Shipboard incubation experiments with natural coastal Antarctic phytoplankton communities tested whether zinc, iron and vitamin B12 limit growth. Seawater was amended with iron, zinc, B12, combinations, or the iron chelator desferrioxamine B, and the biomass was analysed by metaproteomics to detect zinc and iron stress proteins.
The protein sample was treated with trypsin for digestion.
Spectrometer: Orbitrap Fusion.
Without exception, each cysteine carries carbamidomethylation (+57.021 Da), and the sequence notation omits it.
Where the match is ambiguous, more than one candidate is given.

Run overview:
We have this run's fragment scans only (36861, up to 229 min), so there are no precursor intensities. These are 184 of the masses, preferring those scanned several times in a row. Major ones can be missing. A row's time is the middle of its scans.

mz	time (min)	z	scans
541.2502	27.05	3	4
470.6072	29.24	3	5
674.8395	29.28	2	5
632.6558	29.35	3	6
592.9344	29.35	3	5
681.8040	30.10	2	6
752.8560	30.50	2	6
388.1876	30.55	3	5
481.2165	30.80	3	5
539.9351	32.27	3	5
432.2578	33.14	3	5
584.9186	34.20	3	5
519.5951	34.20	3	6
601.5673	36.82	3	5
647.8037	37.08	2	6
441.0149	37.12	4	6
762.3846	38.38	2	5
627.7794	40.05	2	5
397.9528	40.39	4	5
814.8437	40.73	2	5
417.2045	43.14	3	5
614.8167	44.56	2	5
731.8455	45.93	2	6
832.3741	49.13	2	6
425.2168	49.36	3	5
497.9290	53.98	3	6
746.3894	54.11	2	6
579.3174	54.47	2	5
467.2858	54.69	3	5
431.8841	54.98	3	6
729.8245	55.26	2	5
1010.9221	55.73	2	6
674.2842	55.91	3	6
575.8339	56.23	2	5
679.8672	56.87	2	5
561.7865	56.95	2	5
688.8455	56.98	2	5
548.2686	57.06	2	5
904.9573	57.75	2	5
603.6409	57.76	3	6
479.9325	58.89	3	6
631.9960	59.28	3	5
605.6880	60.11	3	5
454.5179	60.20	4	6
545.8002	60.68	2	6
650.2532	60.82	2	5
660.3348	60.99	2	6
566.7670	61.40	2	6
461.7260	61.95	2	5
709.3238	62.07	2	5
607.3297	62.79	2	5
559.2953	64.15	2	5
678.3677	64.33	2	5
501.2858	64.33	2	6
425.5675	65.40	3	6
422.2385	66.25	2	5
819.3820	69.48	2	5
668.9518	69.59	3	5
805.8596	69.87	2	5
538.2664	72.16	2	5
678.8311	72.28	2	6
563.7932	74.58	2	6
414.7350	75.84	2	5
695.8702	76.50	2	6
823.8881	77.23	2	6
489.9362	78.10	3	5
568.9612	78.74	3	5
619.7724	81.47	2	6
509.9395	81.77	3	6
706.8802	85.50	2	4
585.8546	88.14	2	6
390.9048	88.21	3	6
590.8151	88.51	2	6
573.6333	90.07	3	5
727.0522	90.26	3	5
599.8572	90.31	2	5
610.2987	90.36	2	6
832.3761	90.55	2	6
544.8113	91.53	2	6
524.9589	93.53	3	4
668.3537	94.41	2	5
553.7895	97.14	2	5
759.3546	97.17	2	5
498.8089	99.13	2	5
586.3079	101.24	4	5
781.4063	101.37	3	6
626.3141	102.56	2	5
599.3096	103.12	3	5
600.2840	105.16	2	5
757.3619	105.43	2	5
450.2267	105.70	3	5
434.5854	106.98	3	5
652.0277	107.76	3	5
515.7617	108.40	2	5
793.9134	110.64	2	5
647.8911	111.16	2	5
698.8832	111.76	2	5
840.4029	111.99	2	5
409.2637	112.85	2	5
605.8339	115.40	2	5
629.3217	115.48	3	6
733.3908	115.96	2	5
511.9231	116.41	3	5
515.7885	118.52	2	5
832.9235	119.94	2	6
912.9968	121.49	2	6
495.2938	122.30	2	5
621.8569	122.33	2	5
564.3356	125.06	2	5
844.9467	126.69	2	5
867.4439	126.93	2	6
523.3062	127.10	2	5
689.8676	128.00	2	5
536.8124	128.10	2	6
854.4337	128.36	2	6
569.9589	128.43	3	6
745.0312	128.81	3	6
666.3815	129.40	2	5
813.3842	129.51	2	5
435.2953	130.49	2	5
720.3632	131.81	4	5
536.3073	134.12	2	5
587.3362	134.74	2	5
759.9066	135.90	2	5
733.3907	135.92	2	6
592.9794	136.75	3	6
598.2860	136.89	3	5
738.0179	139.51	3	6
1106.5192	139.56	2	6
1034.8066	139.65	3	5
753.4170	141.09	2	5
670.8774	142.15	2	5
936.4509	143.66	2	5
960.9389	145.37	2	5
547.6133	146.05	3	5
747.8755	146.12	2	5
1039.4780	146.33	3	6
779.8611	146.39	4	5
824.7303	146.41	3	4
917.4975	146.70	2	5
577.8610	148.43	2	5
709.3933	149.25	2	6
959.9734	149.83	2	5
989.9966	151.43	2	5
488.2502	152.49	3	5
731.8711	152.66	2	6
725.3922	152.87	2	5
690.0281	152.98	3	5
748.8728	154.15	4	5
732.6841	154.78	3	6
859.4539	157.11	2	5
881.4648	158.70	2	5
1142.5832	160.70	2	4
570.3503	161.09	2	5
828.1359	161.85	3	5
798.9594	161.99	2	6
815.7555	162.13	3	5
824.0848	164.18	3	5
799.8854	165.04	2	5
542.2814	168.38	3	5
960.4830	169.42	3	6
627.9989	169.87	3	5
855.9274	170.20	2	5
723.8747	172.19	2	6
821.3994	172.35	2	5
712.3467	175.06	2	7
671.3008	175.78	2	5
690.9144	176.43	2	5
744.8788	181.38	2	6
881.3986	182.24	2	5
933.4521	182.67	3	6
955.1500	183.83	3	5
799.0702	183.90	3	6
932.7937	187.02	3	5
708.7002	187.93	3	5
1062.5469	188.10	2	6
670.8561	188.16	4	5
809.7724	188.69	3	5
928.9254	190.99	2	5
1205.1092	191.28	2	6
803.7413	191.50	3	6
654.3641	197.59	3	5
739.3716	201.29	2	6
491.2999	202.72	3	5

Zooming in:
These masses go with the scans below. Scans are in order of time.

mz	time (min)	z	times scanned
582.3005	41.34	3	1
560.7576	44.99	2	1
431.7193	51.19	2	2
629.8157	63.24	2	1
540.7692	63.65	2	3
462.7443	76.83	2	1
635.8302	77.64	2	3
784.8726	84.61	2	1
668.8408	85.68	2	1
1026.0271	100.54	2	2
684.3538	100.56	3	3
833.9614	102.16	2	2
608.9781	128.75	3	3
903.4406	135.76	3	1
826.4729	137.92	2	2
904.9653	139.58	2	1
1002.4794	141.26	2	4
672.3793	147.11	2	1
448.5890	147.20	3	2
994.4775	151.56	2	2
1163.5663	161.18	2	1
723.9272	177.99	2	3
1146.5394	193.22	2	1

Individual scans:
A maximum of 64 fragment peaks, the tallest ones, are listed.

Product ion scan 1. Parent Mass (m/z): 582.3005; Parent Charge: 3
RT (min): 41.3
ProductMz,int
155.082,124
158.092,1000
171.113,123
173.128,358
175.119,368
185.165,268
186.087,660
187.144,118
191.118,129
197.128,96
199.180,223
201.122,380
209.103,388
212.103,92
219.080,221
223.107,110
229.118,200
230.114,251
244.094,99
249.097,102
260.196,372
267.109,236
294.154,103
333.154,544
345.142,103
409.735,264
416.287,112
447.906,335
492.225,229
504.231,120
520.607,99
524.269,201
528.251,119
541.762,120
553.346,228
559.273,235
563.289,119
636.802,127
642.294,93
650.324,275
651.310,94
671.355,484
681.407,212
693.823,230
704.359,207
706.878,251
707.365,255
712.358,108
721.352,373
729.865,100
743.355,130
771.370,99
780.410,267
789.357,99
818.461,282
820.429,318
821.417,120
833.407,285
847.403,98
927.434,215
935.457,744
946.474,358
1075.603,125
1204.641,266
Interpreted peaks: {"260.196": "y2 +LK", "416.287": "y4 +GV", "553.346": "y5 +H", "681.407": "y6 +Q", "818.461": "y7 +H", "409.735": "y7(2+)", "1075.603": "y10 +SGI", "1204.641": "y11 +E", "671.355": "y12(2+) +H", "706.878": "y13(2+) +A", "780.410": "y14(2+) +F", "520.607": "y14(3+)", "186.087": "b2 +NA", "333.154": "b3 +F", "927.434": "b9", "693.823": "b13(2+)", "743.355": "b14(2+) +V", "158.092": "a2", "294.154": "internal-HGV"}
Interpretation: NAFAHESGIHQHGVLK
Conf.: confident
Other possibilities: -

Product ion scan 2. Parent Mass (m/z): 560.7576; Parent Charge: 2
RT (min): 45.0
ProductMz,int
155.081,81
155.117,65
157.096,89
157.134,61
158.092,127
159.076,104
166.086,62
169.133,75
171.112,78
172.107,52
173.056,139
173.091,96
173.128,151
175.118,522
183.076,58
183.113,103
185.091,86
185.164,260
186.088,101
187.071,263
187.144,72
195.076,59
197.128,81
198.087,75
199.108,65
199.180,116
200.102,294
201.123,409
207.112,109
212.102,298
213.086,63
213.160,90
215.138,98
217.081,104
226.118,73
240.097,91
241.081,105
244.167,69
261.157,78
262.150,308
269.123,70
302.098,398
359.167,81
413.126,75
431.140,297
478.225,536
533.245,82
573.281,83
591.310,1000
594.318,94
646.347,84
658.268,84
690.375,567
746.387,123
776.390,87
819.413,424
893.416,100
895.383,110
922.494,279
Interpreted peaks: {"175.118": "y1 +R", "262.150": "y2 +S", "478.225": "y4 +SE", "591.310": "y5 +L", "690.375": "y6 +V", "819.413": "y7 +E", "173.056": "b2 +DG", "302.098": "b3 +E", "431.140": "b4 +E", "158.092": "y1-17", "413.126": "b4-18", "159.076": "internal-GE-28", "173.128": "internal-LS-28", "183.113": "internal-LS-18", "185.164": "internal-VL-28", "187.071": "internal-GE", "201.123": "internal-LS", "213.160": "internal-VL", "217.081": "internal-SE"}
Interpretation: DGEEVLSESR
Conf.: confident
Other possibilities: -

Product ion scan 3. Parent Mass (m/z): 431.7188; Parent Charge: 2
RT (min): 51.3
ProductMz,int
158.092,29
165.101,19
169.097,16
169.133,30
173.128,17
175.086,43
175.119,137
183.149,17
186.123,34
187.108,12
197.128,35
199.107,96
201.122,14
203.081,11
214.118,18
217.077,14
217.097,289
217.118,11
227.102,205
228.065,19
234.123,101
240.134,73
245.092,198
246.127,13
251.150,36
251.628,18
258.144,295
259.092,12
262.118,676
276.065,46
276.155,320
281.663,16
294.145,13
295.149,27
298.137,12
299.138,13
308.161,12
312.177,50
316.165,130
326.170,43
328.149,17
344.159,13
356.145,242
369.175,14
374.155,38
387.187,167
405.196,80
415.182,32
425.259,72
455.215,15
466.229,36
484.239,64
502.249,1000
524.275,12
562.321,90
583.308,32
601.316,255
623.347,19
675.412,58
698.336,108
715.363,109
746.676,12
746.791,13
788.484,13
Interpreted peaks: {"276.155": "y2 +EK", "405.196": "y3 +E", "502.249": "y4 +P", "251.628": "y4(2+)", "601.316": "y5 +V", "715.363": "y6 +N", "262.118": "b2 +FN", "258.144": "y2-18", "387.187": "y3-18", "484.239": "y4-18", "583.308": "y5-18", "698.336": "y6-17", "245.092": "b2-17", "344.159": "b3-17", "234.123": "a2", "169.133": "internal-VP-28", "186.123": "internal-NV-28", "197.128": "internal-VP", "199.107": "internal-PE-28", "214.118": "internal-NV", "227.102": "internal-PE", "259.092": "internal-EE", "308.161": "internal-VPE-18", "326.170": "internal-VPE", "356.145": "internal-PEE", "455.215": "internal-VPEE"}
Interpretation: FNVPEEK
Conf.: confident
Other possibilities: -

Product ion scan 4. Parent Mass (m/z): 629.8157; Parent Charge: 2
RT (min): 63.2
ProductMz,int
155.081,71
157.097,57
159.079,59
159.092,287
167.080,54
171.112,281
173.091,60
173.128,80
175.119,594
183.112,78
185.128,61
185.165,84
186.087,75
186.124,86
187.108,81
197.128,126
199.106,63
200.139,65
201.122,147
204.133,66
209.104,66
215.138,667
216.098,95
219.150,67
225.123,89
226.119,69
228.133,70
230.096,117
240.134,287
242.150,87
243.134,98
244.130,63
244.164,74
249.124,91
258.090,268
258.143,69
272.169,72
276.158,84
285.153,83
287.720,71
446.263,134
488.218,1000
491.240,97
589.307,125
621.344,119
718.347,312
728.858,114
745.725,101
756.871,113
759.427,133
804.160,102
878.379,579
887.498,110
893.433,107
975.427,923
Interpreted peaks: {"175.119": "y1 +R", "589.307": "y5", "718.347": "y6 +E", "878.379": "y7 +C", "975.427": "y8 +P", "488.218": "y8(2+)", "171.112": "b2 +LG", "155.081": "internal-AT-18", "173.091": "internal-AT", "230.096": "internal-PC-28", "258.090": "internal-PC"}
Interpretation: LGLPCENQATR
Conf.: probable
Other possibilities: -

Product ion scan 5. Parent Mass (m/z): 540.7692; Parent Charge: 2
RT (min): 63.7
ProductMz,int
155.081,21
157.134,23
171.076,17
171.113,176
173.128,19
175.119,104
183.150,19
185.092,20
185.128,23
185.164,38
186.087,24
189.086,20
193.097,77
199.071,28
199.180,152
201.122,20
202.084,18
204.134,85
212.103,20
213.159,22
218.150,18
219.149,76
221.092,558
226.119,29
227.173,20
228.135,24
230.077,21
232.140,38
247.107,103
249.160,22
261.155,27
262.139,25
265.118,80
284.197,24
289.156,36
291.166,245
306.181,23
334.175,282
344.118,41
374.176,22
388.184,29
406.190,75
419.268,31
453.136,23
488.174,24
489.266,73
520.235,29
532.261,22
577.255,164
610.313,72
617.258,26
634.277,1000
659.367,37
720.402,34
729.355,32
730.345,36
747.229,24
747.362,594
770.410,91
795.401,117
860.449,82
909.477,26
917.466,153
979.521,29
Interpreted peaks: {"204.134": "y2 +GK", "291.166": "y3 +S", "406.190": "y4 +D", "520.235": "y5 +N", "577.255": "y6 +G", "634.277": "y7 +G", "747.362": "y8 +L", "860.449": "y9 +L", "917.466": "y10 +G", "221.092": "b2 +YG", "334.175": "b3 +L", "388.184": "y4-18", "729.355": "y8-18", "193.097": "a2", "306.181": "a3", "171.113": "internal-GL", "199.180": "internal-LL-28", "227.173": "internal-LL", "228.135": "internal-LGG", "230.077": "internal-ND", "284.197": "internal-GLL", "344.118": "internal-GGND"}
Interpretation: YGLLGGNDSGK
Conf.: confident
Other possibilities: -

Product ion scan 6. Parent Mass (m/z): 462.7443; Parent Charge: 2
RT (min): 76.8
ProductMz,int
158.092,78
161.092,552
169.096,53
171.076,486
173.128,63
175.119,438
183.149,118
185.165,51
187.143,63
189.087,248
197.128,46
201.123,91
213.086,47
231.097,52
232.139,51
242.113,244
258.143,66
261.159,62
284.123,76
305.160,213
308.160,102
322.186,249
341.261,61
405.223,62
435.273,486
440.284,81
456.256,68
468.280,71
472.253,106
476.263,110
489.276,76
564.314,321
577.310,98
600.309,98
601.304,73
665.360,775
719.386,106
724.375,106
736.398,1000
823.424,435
Interpreted peaks: {"175.119": "y1 +R", "322.186": "y2 +F", "435.273": "y3 +L", "564.314": "y4 +E", "665.360": "y5 +T", "736.398": "y6 +A", "823.424": "y7 +S", "189.087": "b2 +TS", "158.092": "y1-17", "305.160": "y2-17", "171.076": "b2-18", "242.113": "b3-18", "161.092": "a2", "213.086": "internal-TE-18", "231.097": "internal-TE", "261.159": "internal-LF"}
Interpretation: TSATELFR
Conf.: confident
Other possibilities: -

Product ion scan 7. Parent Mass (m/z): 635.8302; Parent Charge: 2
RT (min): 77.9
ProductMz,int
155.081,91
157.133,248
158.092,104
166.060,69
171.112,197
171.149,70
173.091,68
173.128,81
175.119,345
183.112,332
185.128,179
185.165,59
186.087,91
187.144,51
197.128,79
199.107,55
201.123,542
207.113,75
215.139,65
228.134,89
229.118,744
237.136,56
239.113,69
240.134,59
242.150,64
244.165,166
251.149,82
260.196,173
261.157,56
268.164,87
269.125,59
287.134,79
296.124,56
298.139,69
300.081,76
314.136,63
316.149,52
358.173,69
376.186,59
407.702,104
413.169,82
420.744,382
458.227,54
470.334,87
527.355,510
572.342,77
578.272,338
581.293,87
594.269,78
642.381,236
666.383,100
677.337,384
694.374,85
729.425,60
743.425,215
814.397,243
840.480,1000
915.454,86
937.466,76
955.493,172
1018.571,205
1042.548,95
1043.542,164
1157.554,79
Interpreted peaks: {"260.196": "y2 +IK", "470.334": "y4 +PL", "527.355": "y5 +G", "642.381": "y6 +D", "743.425": "y7 +T", "840.480": "y8 +P", "420.744": "y8(2+)", "955.493": "y9 +D", "1042.548": "y10 +S", "1157.554": "y11 +D", "229.118": "b2 +LD", "316.149": "b3 +S", "298.139": "b3-18", "413.169": "b4-18", "201.123": "a2", "155.081": "internal-GP", "171.112": "internal-PT-28", "199.107": "internal-PT", "268.164": "internal-GPL", "296.124": "internal-DPT-18", "314.136": "internal-DPT", "581.293": "internal-PTDGPL"}
Interpretation: LDSDPTDGPLIK
Conf.: confident
Other possibilities: -

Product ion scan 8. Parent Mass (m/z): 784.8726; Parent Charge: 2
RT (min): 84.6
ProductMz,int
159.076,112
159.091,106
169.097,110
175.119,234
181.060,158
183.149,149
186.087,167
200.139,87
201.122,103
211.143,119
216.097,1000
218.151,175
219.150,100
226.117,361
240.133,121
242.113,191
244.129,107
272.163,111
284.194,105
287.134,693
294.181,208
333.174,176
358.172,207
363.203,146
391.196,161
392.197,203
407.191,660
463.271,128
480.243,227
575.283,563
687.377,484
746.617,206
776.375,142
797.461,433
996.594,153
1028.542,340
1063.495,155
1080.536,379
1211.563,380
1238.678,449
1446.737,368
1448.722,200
Interpreted peaks: {"218.151": "y2 +AK", "333.174": "y3 +D", "480.243": "y4 +F", "1080.536": "y10", "1211.563": "y11 +M", "216.097": "b2 +SQ", "287.134": "b3 +A", "358.172": "b4 +A", "200.139": "y2-18", "201.122": "y2-17", "776.375": "y7-18", "1063.495": "y10-17"}
Interpretation: SQAAMNATNTVFDAK
Conf.: confident
Other possibilities: -

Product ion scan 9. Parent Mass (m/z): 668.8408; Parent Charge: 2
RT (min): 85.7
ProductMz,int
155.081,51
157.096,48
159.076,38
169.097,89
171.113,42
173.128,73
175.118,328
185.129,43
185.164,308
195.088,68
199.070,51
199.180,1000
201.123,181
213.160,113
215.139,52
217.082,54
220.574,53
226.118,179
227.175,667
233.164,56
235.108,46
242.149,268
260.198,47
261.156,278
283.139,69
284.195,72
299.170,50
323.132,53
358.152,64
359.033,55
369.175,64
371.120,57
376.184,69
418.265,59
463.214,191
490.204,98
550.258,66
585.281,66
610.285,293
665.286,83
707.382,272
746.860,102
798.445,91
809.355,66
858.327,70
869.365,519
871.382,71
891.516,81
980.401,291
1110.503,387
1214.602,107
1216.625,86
Interpreted peaks: {"261.156": "y2 +NK", "376.184": "y3 +D", "463.214": "y4 +S", "610.285": "y5 +F", "869.365": "y8 +GSD", "1110.503": "y10 +LQ", "227.175": "b2 +II", "980.401": "y9-17", "490.204": "y9-18(2+)", "199.180": "a2", "235.108": "internal-FS", "242.149": "internal-LQ", "299.170": "internal-LQG"}
Interpretation: IILQGSDFSDNK
Conf.: confident
Other possibilities: -

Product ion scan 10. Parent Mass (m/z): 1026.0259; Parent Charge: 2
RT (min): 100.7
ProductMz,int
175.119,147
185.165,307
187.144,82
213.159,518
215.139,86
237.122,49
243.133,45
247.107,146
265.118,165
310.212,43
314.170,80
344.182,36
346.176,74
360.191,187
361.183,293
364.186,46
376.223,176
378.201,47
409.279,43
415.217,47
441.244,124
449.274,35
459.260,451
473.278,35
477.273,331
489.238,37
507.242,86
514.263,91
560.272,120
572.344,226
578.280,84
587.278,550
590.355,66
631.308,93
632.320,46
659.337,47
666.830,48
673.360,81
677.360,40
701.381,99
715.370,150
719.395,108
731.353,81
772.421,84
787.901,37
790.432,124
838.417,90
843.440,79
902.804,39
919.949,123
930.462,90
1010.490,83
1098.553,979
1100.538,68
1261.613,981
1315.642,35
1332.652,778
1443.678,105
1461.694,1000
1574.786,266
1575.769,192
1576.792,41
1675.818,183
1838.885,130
Interpreted peaks: {"175.119": "y1 +R", "361.183": "y3 +GE", "587.278": "y5 +PE", "715.370": "y6 +K", "843.440": "y7 +Q", "930.462": "y8 +S", "514.263": "y9(2+) +P", "1098.553": "y10 +A", "1261.613": "y11 +Y", "631.308": "y11(2+)", "1332.652": "y12 +A", "666.830": "y12(2+)", "1461.694": "y13 +E", "731.353": "y13(2+)", "1574.786": "y14 +I", "787.901": "y14(2+)", "1675.818": "y15 +T", "838.417": "y15(2+)", "1838.885": "y16 +Y", "919.949": "y16(2+)", "213.159": "b2 +LV", "376.223": "b3 +Y", "477.273": "b4 +T", "590.355": "b5 +I", "719.395": "b6 +E", "790.432": "b7 +A", "1010.490": "y9-17", "1315.642": "y12-17", "1443.678": "y13-18", "459.260": "b4-18", "572.344": "b5-18", "701.381": "b6-18", "772.421": "b7-18", "185.165": "a2", "449.274": "a4", "187.144": "internal-TI-28", "215.139": "internal-TI", "237.122": "internal-YT-28", "243.133": "internal-IE", "247.107": "internal-YT-18", "265.118": "internal-YT", "314.170": "internal-IEA", "344.182": "internal-TIE", "346.176": "internal-VYT-18", "360.191": "internal-YTI-18", "364.186": "internal-VYT", "378.201": "internal-YTI", "415.217": "internal-TIEA", "441.244": "internal-PSQK", "507.242": "internal-YTIE"}
Interpretation: LVYTIEAYAPSQKPEGER
Conf.: confident
Other possibilities: -

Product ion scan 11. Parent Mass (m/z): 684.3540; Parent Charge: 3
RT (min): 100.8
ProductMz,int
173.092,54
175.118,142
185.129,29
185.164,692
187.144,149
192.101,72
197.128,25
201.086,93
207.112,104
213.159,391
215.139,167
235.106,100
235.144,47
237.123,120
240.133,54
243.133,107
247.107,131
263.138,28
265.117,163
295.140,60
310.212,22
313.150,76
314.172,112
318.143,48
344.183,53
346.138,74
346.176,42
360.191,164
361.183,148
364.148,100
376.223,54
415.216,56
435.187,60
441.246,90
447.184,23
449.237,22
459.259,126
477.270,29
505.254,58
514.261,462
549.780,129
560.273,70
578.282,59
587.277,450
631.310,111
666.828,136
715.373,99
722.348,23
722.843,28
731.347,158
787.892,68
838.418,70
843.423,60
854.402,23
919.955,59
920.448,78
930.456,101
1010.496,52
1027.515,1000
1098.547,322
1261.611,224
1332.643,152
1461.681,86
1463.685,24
Same neutral mass as scan 10, at another charge and at about the same time. Shared peaks include scan 10's y11(2+), y12, y12(2+), y13, y13(2+), y14(2+), y15(2+) and y16(2+).
Interpreted peaks: {"175.118": "y1 +R", "361.183": "y3 +GE", "587.277": "y5 +PE", "715.373": "y6 +K", "843.423": "y7 +Q", "930.456": "y8 +S", "1027.515": "y9 +P", "514.261": "y9(2+)", "1098.547": "y10 +A", "549.780": "y10(2+)", "1261.611": "y11 +Y", "631.310": "y11(2+)", "1332.643": "y12 +A", "666.828": "y12(2+)", "1461.681": "y13 +E", "731.347": "y13(2+)", "787.892": "y14(2+) +I", "838.418": "y15(2+) +T", "919.955": "y16(2+) +Y", "213.159": "b2 +LV", "376.223": "b3 +Y", "477.270": "b4 +T", "1010.496": "y9-17", "505.254": "y9-18(2+)", "722.348": "y13-18(2+)", "722.843": "y13-17(2+)", "459.259": "b4-18", "185.164": "a2", "173.092": "internal-EA-28", "187.144": "internal-TI-28", "197.128": "internal-TI-18", "201.086": "internal-EA", "207.112": "internal-AY-28", "215.139": "internal-TI", "235.106": "internal-AY", "235.144": "internal-VY-28", "237.123": "internal-YT-28", "243.133": "internal-IE", "247.107": "internal-YT-18", "263.138": "internal-VY", "265.117": "internal-YT", "295.140": "internal-PSQ-18", "313.150": "internal-PSQ", "314.172": "internal-IEA", "344.183": "internal-TIE", "346.138": "internal-EAY-18", "364.148": "internal-EAY", "415.216": "internal-TIEA", "435.187": "internal-EAYA", "441.246": "internal-PSQK"}
Interpretation: LVYTIEAYAPSQKPEGER
Conf.: confident
Other possibilities: -

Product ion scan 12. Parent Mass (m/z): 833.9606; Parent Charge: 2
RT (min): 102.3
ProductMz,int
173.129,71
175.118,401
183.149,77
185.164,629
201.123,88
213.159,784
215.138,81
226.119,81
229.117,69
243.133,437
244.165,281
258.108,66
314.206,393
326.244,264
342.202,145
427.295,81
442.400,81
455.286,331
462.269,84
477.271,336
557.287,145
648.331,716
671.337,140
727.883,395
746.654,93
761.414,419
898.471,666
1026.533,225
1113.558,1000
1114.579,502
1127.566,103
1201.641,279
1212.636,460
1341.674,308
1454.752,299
Interpreted peaks: {"175.118": "y1 +R", "462.269": "y4 +STV", "648.331": "y6 +GE", "761.414": "y7 +L", "898.471": "y8 +H", "1026.533": "y9 +Q", "1113.558": "y10 +S", "557.287": "y10(2+)", "1212.636": "y11 +V", "1341.674": "y12 +E", "671.337": "y12(2+)", "1454.752": "y13 +L", "727.883": "y13(2+)", "213.159": "b2 +LV", "326.244": "b3 +L", "455.286": "b4 +E", "185.164": "a2", "173.129": "internal-TV-28", "201.123": "internal-TV", "215.138": "internal-LE-28", "229.117": "internal-EV", "243.133": "internal-LE", "342.202": "internal-VLE"}
Interpretation: LVLEVSQHLGESTVR
Conf.: confident
Other possibilities: -

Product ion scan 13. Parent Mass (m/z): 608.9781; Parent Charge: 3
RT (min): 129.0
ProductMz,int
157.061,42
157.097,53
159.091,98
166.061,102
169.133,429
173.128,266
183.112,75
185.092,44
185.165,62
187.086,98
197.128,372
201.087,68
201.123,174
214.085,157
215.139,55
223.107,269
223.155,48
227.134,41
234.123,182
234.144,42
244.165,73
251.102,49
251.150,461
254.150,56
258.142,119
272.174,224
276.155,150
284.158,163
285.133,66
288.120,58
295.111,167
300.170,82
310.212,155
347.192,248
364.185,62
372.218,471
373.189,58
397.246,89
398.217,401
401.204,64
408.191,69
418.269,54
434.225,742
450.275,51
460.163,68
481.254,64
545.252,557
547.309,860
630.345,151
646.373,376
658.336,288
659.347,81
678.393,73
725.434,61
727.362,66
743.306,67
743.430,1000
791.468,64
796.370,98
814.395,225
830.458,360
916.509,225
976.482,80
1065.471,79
Interpreted peaks: {"276.155": "y2 +EK", "347.192": "y3 +A", "434.225": "y4 +S", "547.309": "y5 +I", "646.373": "y6 +V", "743.430": "y7 +P", "372.218": "y7(2+)", "830.458": "y8 +S", "251.150": "b2 +IH", "398.217": "b3 +F", "545.252": "b4 +M[Oxidation]", "658.336": "b5 +L", "373.189": "b6(2+) +S", "258.142": "y2-18", "481.254": "b4-64", "727.362": "b6-18", "364.185": "b6-18(2+)", "814.395": "b7-18", "223.155": "a2", "630.345": "a5", "157.097": "internal-SP-28", "169.133": "internal-PV-28", "173.128": "internal-LS-28", "183.112": "internal-LS-18", "185.092": "internal-SP", "197.128": "internal-PV", "201.087": "internal-AE", "201.123": "internal-LS", "223.107": "internal-SY-28", "251.102": "internal-SY", "284.158": "internal-SPV", "285.133": "internal-HF", "288.120": "internal-SAE", "295.111": "internal-FM[Oxidation]", "310.212": "internal-PVI", "397.246": "internal-SPVI", "401.204": "internal-ISAE"}
Interpretation: IHFM[Oxidation]LSSYSPVISAEK
Conf.: confident
Other possibilities: -

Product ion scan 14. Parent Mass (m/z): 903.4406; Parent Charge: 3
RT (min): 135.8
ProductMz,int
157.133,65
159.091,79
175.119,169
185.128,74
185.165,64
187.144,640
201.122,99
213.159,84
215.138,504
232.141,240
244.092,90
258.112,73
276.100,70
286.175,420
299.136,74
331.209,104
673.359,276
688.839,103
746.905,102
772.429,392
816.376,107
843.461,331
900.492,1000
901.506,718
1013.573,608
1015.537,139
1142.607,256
Interpreted peaks: {"175.119": "y1 +R", "232.141": "y2 +G", "331.209": "y3 +V", "673.359": "y6 +NEV", "772.429": "y7 +V", "843.461": "y8 +A", "900.492": "y9 +G", "1013.573": "y10 +L", "1142.607": "y11 +E", "215.138": "b2 +TL", "286.175": "b3 +A", "1015.537": "b9", "187.144": "a2", "157.133": "internal-LA-28", "185.128": "internal-LA", "244.092": "internal-NE", "276.100": "internal-M[Oxidation]Q"}
Interpretation: TLAITKEEEEM[Oxidation]M[Oxidation]QELGAVNEVVGR
Conf.: confident
Other possibilities: -

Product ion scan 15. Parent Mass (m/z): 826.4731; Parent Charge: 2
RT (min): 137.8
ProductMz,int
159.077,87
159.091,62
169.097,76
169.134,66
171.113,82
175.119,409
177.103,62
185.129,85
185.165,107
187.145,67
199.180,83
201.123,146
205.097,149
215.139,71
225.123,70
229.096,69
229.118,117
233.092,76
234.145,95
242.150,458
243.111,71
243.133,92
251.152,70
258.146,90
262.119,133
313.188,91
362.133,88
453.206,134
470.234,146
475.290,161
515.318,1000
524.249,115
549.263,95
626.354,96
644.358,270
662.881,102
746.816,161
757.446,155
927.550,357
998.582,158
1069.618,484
Interpreted peaks: {"234.145": "y2 +SK", "515.318": "y5 +PAL", "644.358": "y6 +E", "757.446": "y7 +I", "927.550": "y9 +GI", "998.582": "y10 +A", "1069.618": "y11 +A", "242.150": "b2 +IQ", "470.234": "b4 +NN", "626.354": "y6-18", "225.123": "b2-17", "453.206": "b4-17", "169.097": "internal-PA", "171.113": "internal-GI", "185.129": "internal-LA", "201.123": "internal-LS", "215.139": "internal-IE-28", "243.111": "internal-QN", "243.133": "internal-IE", "313.188": "internal-LAAG"}
Interpretation: IQNNLAAGIIEPALSK
Conf.: confident
Other possibilities: -

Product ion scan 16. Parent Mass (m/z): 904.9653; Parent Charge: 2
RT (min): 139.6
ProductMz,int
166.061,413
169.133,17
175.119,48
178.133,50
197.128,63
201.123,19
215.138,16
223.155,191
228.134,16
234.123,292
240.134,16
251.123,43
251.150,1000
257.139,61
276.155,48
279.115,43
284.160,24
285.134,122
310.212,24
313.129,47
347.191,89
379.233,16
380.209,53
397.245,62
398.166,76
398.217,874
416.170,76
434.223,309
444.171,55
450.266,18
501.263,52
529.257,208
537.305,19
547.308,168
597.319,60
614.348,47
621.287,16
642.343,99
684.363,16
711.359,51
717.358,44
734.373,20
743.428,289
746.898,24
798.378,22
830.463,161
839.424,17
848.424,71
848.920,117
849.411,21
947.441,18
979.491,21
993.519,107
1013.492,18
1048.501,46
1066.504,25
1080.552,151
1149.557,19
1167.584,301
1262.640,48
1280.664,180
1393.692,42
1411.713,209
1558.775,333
Relative to scan 13, this peptide measures about 16.00 Da lighter. The peaks in common include that scan's b2, b3, y2, y3, y4, y5, y7 and y8. Shifted by that mass: that scan's b4 to 529.257, b5 to 642.343.
Interpreted peaks: {"276.155": "y2 +EK", "347.191": "y3 +A", "434.223": "y4 +S", "547.308": "y5 +I", "743.428": "y7 +PV", "830.463": "y8 +S", "993.519": "y9 +Y", "1080.552": "y10 +S", "1167.584": "y11 +S", "1280.664": "y12 +L", "1411.713": "y13 +M", "1558.775": "y14 +F", "848.424": "y15(2+) +H", "251.150": "b2 +IH", "398.217": "b3 +F", "529.257": "b4 +M", "642.343": "b5 +L", "1066.504": "b9", "1393.692": "y13-18", "839.424": "y15-18(2+)", "380.209": "b3-18", "711.359": "b6-18", "1048.501": "b9-18", "223.155": "a2", "501.263": "a4", "614.348": "a5", "169.133": "internal-PV-28", "197.128": "internal-PV", "201.123": "internal-LS", "257.139": "internal-HF-28", "279.115": "internal-FM", "284.160": "internal-SPV", "285.134": "internal-HF", "310.212": "internal-PVI", "397.245": "internal-SPVI", "597.319": "internal-PVISAE", "848.920": "y15(2+) M+1"}
Interpretation: IHFMLSSYSPVISAEK
Conf.: confident
Other possibilities: -

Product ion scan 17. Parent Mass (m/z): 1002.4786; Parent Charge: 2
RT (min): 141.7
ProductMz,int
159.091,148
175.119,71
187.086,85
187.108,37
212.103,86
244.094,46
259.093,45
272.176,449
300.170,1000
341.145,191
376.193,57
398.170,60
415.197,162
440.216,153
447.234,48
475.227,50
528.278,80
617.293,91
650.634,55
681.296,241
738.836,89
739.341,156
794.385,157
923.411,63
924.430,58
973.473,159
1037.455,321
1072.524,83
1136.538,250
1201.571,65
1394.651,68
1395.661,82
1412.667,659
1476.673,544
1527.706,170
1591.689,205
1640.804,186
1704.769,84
Interpreted peaks: {"175.119": "y1 +R", "376.193": "y3 +NS", "447.234": "y4 +A", "681.296": "y6 +SM[Oxidation]", "794.385": "y7 +I", "923.411": "y8 +E", "1037.455": "y9 +N", "1136.538": "y10 +V", "1476.673": "y13 +PNE", "738.836": "y13(2+)", "1591.689": "y14 +D", "1704.769": "y15 +L", "300.170": "b2 +IW", "528.278": "b4 +LD", "617.293": "y6-64", "1201.571": "y11-64", "1412.667": "y13-64", "1527.706": "y14-64", "272.176": "a2", "212.103": "internal-PN", "244.094": "internal-NE", "341.145": "internal-PNE", "415.197": "internal-WLD", "159.091": "imm(W)", "739.341": "y13(2+) M+1"}
Interpretation: IWLDPNEVNEISM[Oxidation]ANSR
Conf.: confident
Other possibilities: -

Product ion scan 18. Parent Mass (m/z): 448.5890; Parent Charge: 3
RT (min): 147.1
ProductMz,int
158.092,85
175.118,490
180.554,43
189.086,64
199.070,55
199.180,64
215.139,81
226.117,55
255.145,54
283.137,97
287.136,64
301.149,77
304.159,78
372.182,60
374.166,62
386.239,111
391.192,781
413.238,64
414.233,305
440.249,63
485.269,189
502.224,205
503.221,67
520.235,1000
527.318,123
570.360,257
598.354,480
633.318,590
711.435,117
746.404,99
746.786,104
Interpreted peaks: {"175.118": "y1 +R", "304.159": "y2 +E", "391.192": "y3 +S", "520.235": "y4 +E", "633.318": "y5 +L", "746.404": "y6 +I", "301.149": "b4", "414.233": "b5 +L", "527.318": "b6 +L", "598.354": "b7 +A", "711.435": "b8 +I", "158.092": "y1-17", "287.136": "y2-17", "374.166": "y3-17", "502.224": "y4-18", "226.117": "b3-18", "283.137": "b4-18", "386.239": "a5", "570.360": "a7"}
Interpretation: VSGGLLAILESER
Conf.: confident
Other possibilities: -

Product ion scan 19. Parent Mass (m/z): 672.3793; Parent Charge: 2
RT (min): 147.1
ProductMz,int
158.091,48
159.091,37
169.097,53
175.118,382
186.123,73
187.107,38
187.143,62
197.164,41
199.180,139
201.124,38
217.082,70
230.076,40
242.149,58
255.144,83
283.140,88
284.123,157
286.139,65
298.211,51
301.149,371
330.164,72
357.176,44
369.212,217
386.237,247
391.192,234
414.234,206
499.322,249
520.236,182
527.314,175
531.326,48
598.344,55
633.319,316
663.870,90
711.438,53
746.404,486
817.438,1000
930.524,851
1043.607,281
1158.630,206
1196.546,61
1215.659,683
The same neutral mass as scan 18, in a different charge state and at about the same time. Shared peaks include scan 18's b5, b6, b8, y1, y3, y4, y5 and y6.
Interpreted peaks: {"175.118": "y1 +R", "391.192": "y3 +SE", "520.236": "y4 +E", "633.319": "y5 +L", "746.404": "y6 +I", "817.438": "y7 +A", "930.524": "y8 +L", "1043.607": "y9 +L", "187.107": "b2 +VS", "301.149": "b4 +GG", "414.234": "b5 +L", "527.314": "b6 +L", "711.438": "b8 +AI", "158.091": "y1-17", "169.097": "b2-18", "283.140": "b4-18", "386.237": "a5", "499.322": "a6", "663.870": "prec-17(2+)", "217.082": "internal-ES", "298.211": "internal-LLA", "330.164": "internal-LES"}
Interpretation: VSGGLLAILESER
Conf.: confident
Other possibilities: -

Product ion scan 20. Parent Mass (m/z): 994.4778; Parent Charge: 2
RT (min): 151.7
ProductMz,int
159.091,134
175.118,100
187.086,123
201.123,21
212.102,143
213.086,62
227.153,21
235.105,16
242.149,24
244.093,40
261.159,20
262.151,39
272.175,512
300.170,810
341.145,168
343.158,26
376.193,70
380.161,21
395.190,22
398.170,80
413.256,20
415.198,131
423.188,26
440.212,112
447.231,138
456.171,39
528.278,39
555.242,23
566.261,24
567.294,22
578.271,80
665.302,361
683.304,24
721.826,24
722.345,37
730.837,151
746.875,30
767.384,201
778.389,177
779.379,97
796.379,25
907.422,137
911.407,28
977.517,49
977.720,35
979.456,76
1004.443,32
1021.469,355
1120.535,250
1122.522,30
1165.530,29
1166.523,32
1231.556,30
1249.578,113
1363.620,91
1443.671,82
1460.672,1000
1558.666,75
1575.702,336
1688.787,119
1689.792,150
Relative to scan 17, the neutral mass is about 16.00 Da lighter. Shared peaks include that scan's b2, b4, y1, y3 and y4. Moved by the same mass: that scan's y6 to 665.302, y7 to 778.389, y8 to 907.422, y9 to 1021.469, y10 to 1120.535.
Interpreted peaks: {"175.118": "y1 +R", "262.151": "y2 +S", "376.193": "y3 +N", "447.231": "y4 +A", "578.271": "y5 +M", "665.302": "y6 +S", "778.389": "y7 +I", "907.422": "y8 +E", "1021.469": "y9 +N", "1120.535": "y10 +V", "1249.578": "y11 +E", "1363.620": "y12 +N", "1460.672": "y13 +P", "730.837": "y13(2+)", "1575.702": "y14 +D", "1688.787": "y15 +L", "300.170": "b2 +IW", "413.256": "b3 +L", "528.278": "b4 +D", "1004.443": "y9-17", "1231.556": "y11-18", "1558.666": "y14-17", "722.345": "b6-17", "272.175": "a2", "201.123": "internal-IS", "212.102": "internal-PN", "213.086": "internal-DP", "244.093": "internal-NE", "341.145": "internal-PNE", "343.158": "internal-NEV", "415.198": "internal-WLD", "440.212": "internal-LDPN", "456.171": "internal-DPNE", "159.091": "imm(W)", "1689.792": "y15 M+1"}
Interpretation: IWLDPNEVNEISMANSR
Conf.: confident
Other possibilities: -

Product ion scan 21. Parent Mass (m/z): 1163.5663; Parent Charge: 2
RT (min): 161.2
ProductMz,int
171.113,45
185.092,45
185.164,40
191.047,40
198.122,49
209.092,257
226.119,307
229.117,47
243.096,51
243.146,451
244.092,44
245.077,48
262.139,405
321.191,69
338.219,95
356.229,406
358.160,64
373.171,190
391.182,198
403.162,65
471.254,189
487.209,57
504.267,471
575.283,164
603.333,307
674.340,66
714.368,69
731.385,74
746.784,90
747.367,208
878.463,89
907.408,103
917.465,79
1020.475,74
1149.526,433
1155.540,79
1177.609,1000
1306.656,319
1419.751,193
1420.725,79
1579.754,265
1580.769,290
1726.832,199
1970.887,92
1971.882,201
Interpreted peaks: {"262.139": "y2 +DK", "391.182": "y3 +E", "504.267": "y4 +L", "603.333": "y5 +V", "731.385": "y6 +Q", "878.463": "y7 +F", "1177.609": "y10 +PTT", "1306.656": "y11 +E", "1419.751": "y12 +L", "1579.754": "y13 +C", "1726.832": "y14 +F", "1970.887": "y16 +DE", "243.146": "b2 +NK", "356.229": "b3 +I", "471.254": "b4 +D", "747.367": "b6 +EF", "907.408": "b7 +C", "1020.475": "b8 +L", "1149.526": "b9 +E", "373.171": "y3-18", "714.368": "y6-17", "226.119": "b2-17", "338.219": "b3-18", "229.117": "internal-ID", "245.077": "internal-DE", "358.160": "internal-IDE", "403.162": "internal-CLE", "575.283": "internal-PTTFQ", "1580.769": "y13 M+1", "1971.882": "y16 M+1"}
Interpretation: NKIDEFCLEPTTFQVLEDK
Conf.: confident
Other possibilities: -

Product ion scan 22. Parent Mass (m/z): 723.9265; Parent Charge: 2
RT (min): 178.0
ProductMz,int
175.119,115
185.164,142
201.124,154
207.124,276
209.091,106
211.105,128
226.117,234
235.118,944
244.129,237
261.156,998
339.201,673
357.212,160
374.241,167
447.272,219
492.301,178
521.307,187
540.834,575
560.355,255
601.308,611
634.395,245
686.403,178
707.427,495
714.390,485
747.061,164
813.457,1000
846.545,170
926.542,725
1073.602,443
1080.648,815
Interpreted peaks: {"261.156": "y2 +NK", "374.241": "y3 +L", "521.307": "y4 +F", "634.395": "y5 +I", "846.545": "y7 +LV", "492.301": "y8(2+) +H", "1080.648": "y9 +P", "540.834": "y9(2+)", "211.105": "b2 +[Gln->pyro-Glu]-QV", "601.308": "b6", "714.390": "b7 +L", "813.457": "b8 +V", "926.542": "b9 +I", "1073.602": "b10 +F", "244.129": "y2-17", "357.212": "y3-17", "207.124": "internal-PH-28", "235.118": "internal-PH", "447.272": "internal-VPHL", "560.355": "internal-PHLVI", "707.427": "internal-PHLVIF"}
Interpretation: [Gln->pyro-Glu]-QVGVPHLVIFLNK
Conf.: confident
Other possibilities: -

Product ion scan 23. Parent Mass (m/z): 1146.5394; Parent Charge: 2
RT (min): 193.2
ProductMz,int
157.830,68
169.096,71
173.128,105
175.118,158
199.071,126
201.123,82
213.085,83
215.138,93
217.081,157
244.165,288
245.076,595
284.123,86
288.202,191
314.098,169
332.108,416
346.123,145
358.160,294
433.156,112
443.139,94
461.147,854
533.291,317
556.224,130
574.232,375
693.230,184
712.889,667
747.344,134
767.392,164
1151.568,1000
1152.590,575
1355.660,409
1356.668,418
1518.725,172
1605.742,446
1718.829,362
Interpreted peaks: {"244.165": "y2 +PK", "533.291": "y5 +STT", "767.392": "y7 +SF", "1151.568": "y10 +PTW", "1355.660": "y12 +GF", "1518.725": "y13 +Y", "1605.742": "y14 +S", "1718.829": "y15 +L", "217.081": "b2 +DT", "332.108": "b3 +D", "461.147": "b4 +E", "574.232": "b5 +I", "199.071": "b2-18", "314.098": "b3-18", "443.139": "b4-18", "556.224": "b5-18", "433.156": "a4", "173.128": "internal-LS-28", "201.123": "internal-LS", "245.076": "internal-DE", "346.123": "internal-TDE", "358.160": "internal-DEI", "1356.668": "y12 M+1"}
Interpretation: DTDEILSYGFPTWSFSTTPK
Conf.: confident
Other possibilities: -

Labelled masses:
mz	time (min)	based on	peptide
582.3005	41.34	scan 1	NAFAHESGIHQHGVLK
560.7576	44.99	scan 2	DGEEVLSESR
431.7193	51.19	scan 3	FNVPEEK
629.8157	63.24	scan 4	LGLPCENQATR
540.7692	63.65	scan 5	YGLLGGNDSGK
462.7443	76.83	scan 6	TSATELFR
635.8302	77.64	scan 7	LDSDPTDGPLIK
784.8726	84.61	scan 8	SQAAMNATNTVFDAK
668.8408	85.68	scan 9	IILQGSDFSDNK
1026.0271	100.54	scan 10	LVYTIEAYAPSQKPEGER
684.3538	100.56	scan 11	LVYTIEAYAPSQKPEGER
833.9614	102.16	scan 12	LVLEVSQHLGESTVR
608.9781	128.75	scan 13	IHFM[Oxidation]LSSYSPVISAEK
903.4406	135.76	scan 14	TLAITKEEEEM[Oxidation]M[Oxidation]QELGAVNEVVGR
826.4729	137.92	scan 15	IQNNLAAGIIEPALSK
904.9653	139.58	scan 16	IHFMLSSYSPVISAEK
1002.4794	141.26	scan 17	IWLDPNEVNEISM[Oxidation]ANSR
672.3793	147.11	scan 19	VSGGLLAILESER
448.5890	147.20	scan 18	VSGGLLAILESER
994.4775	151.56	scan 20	IWLDPNEVNEISMANSR
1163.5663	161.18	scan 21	NKIDEFCLEPTTFQVLEDK
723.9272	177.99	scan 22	[Gln->pyro-Glu]-QVGVPHLVIFLNK
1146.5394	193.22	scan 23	DTDEILSYGFPTWSFSTTPK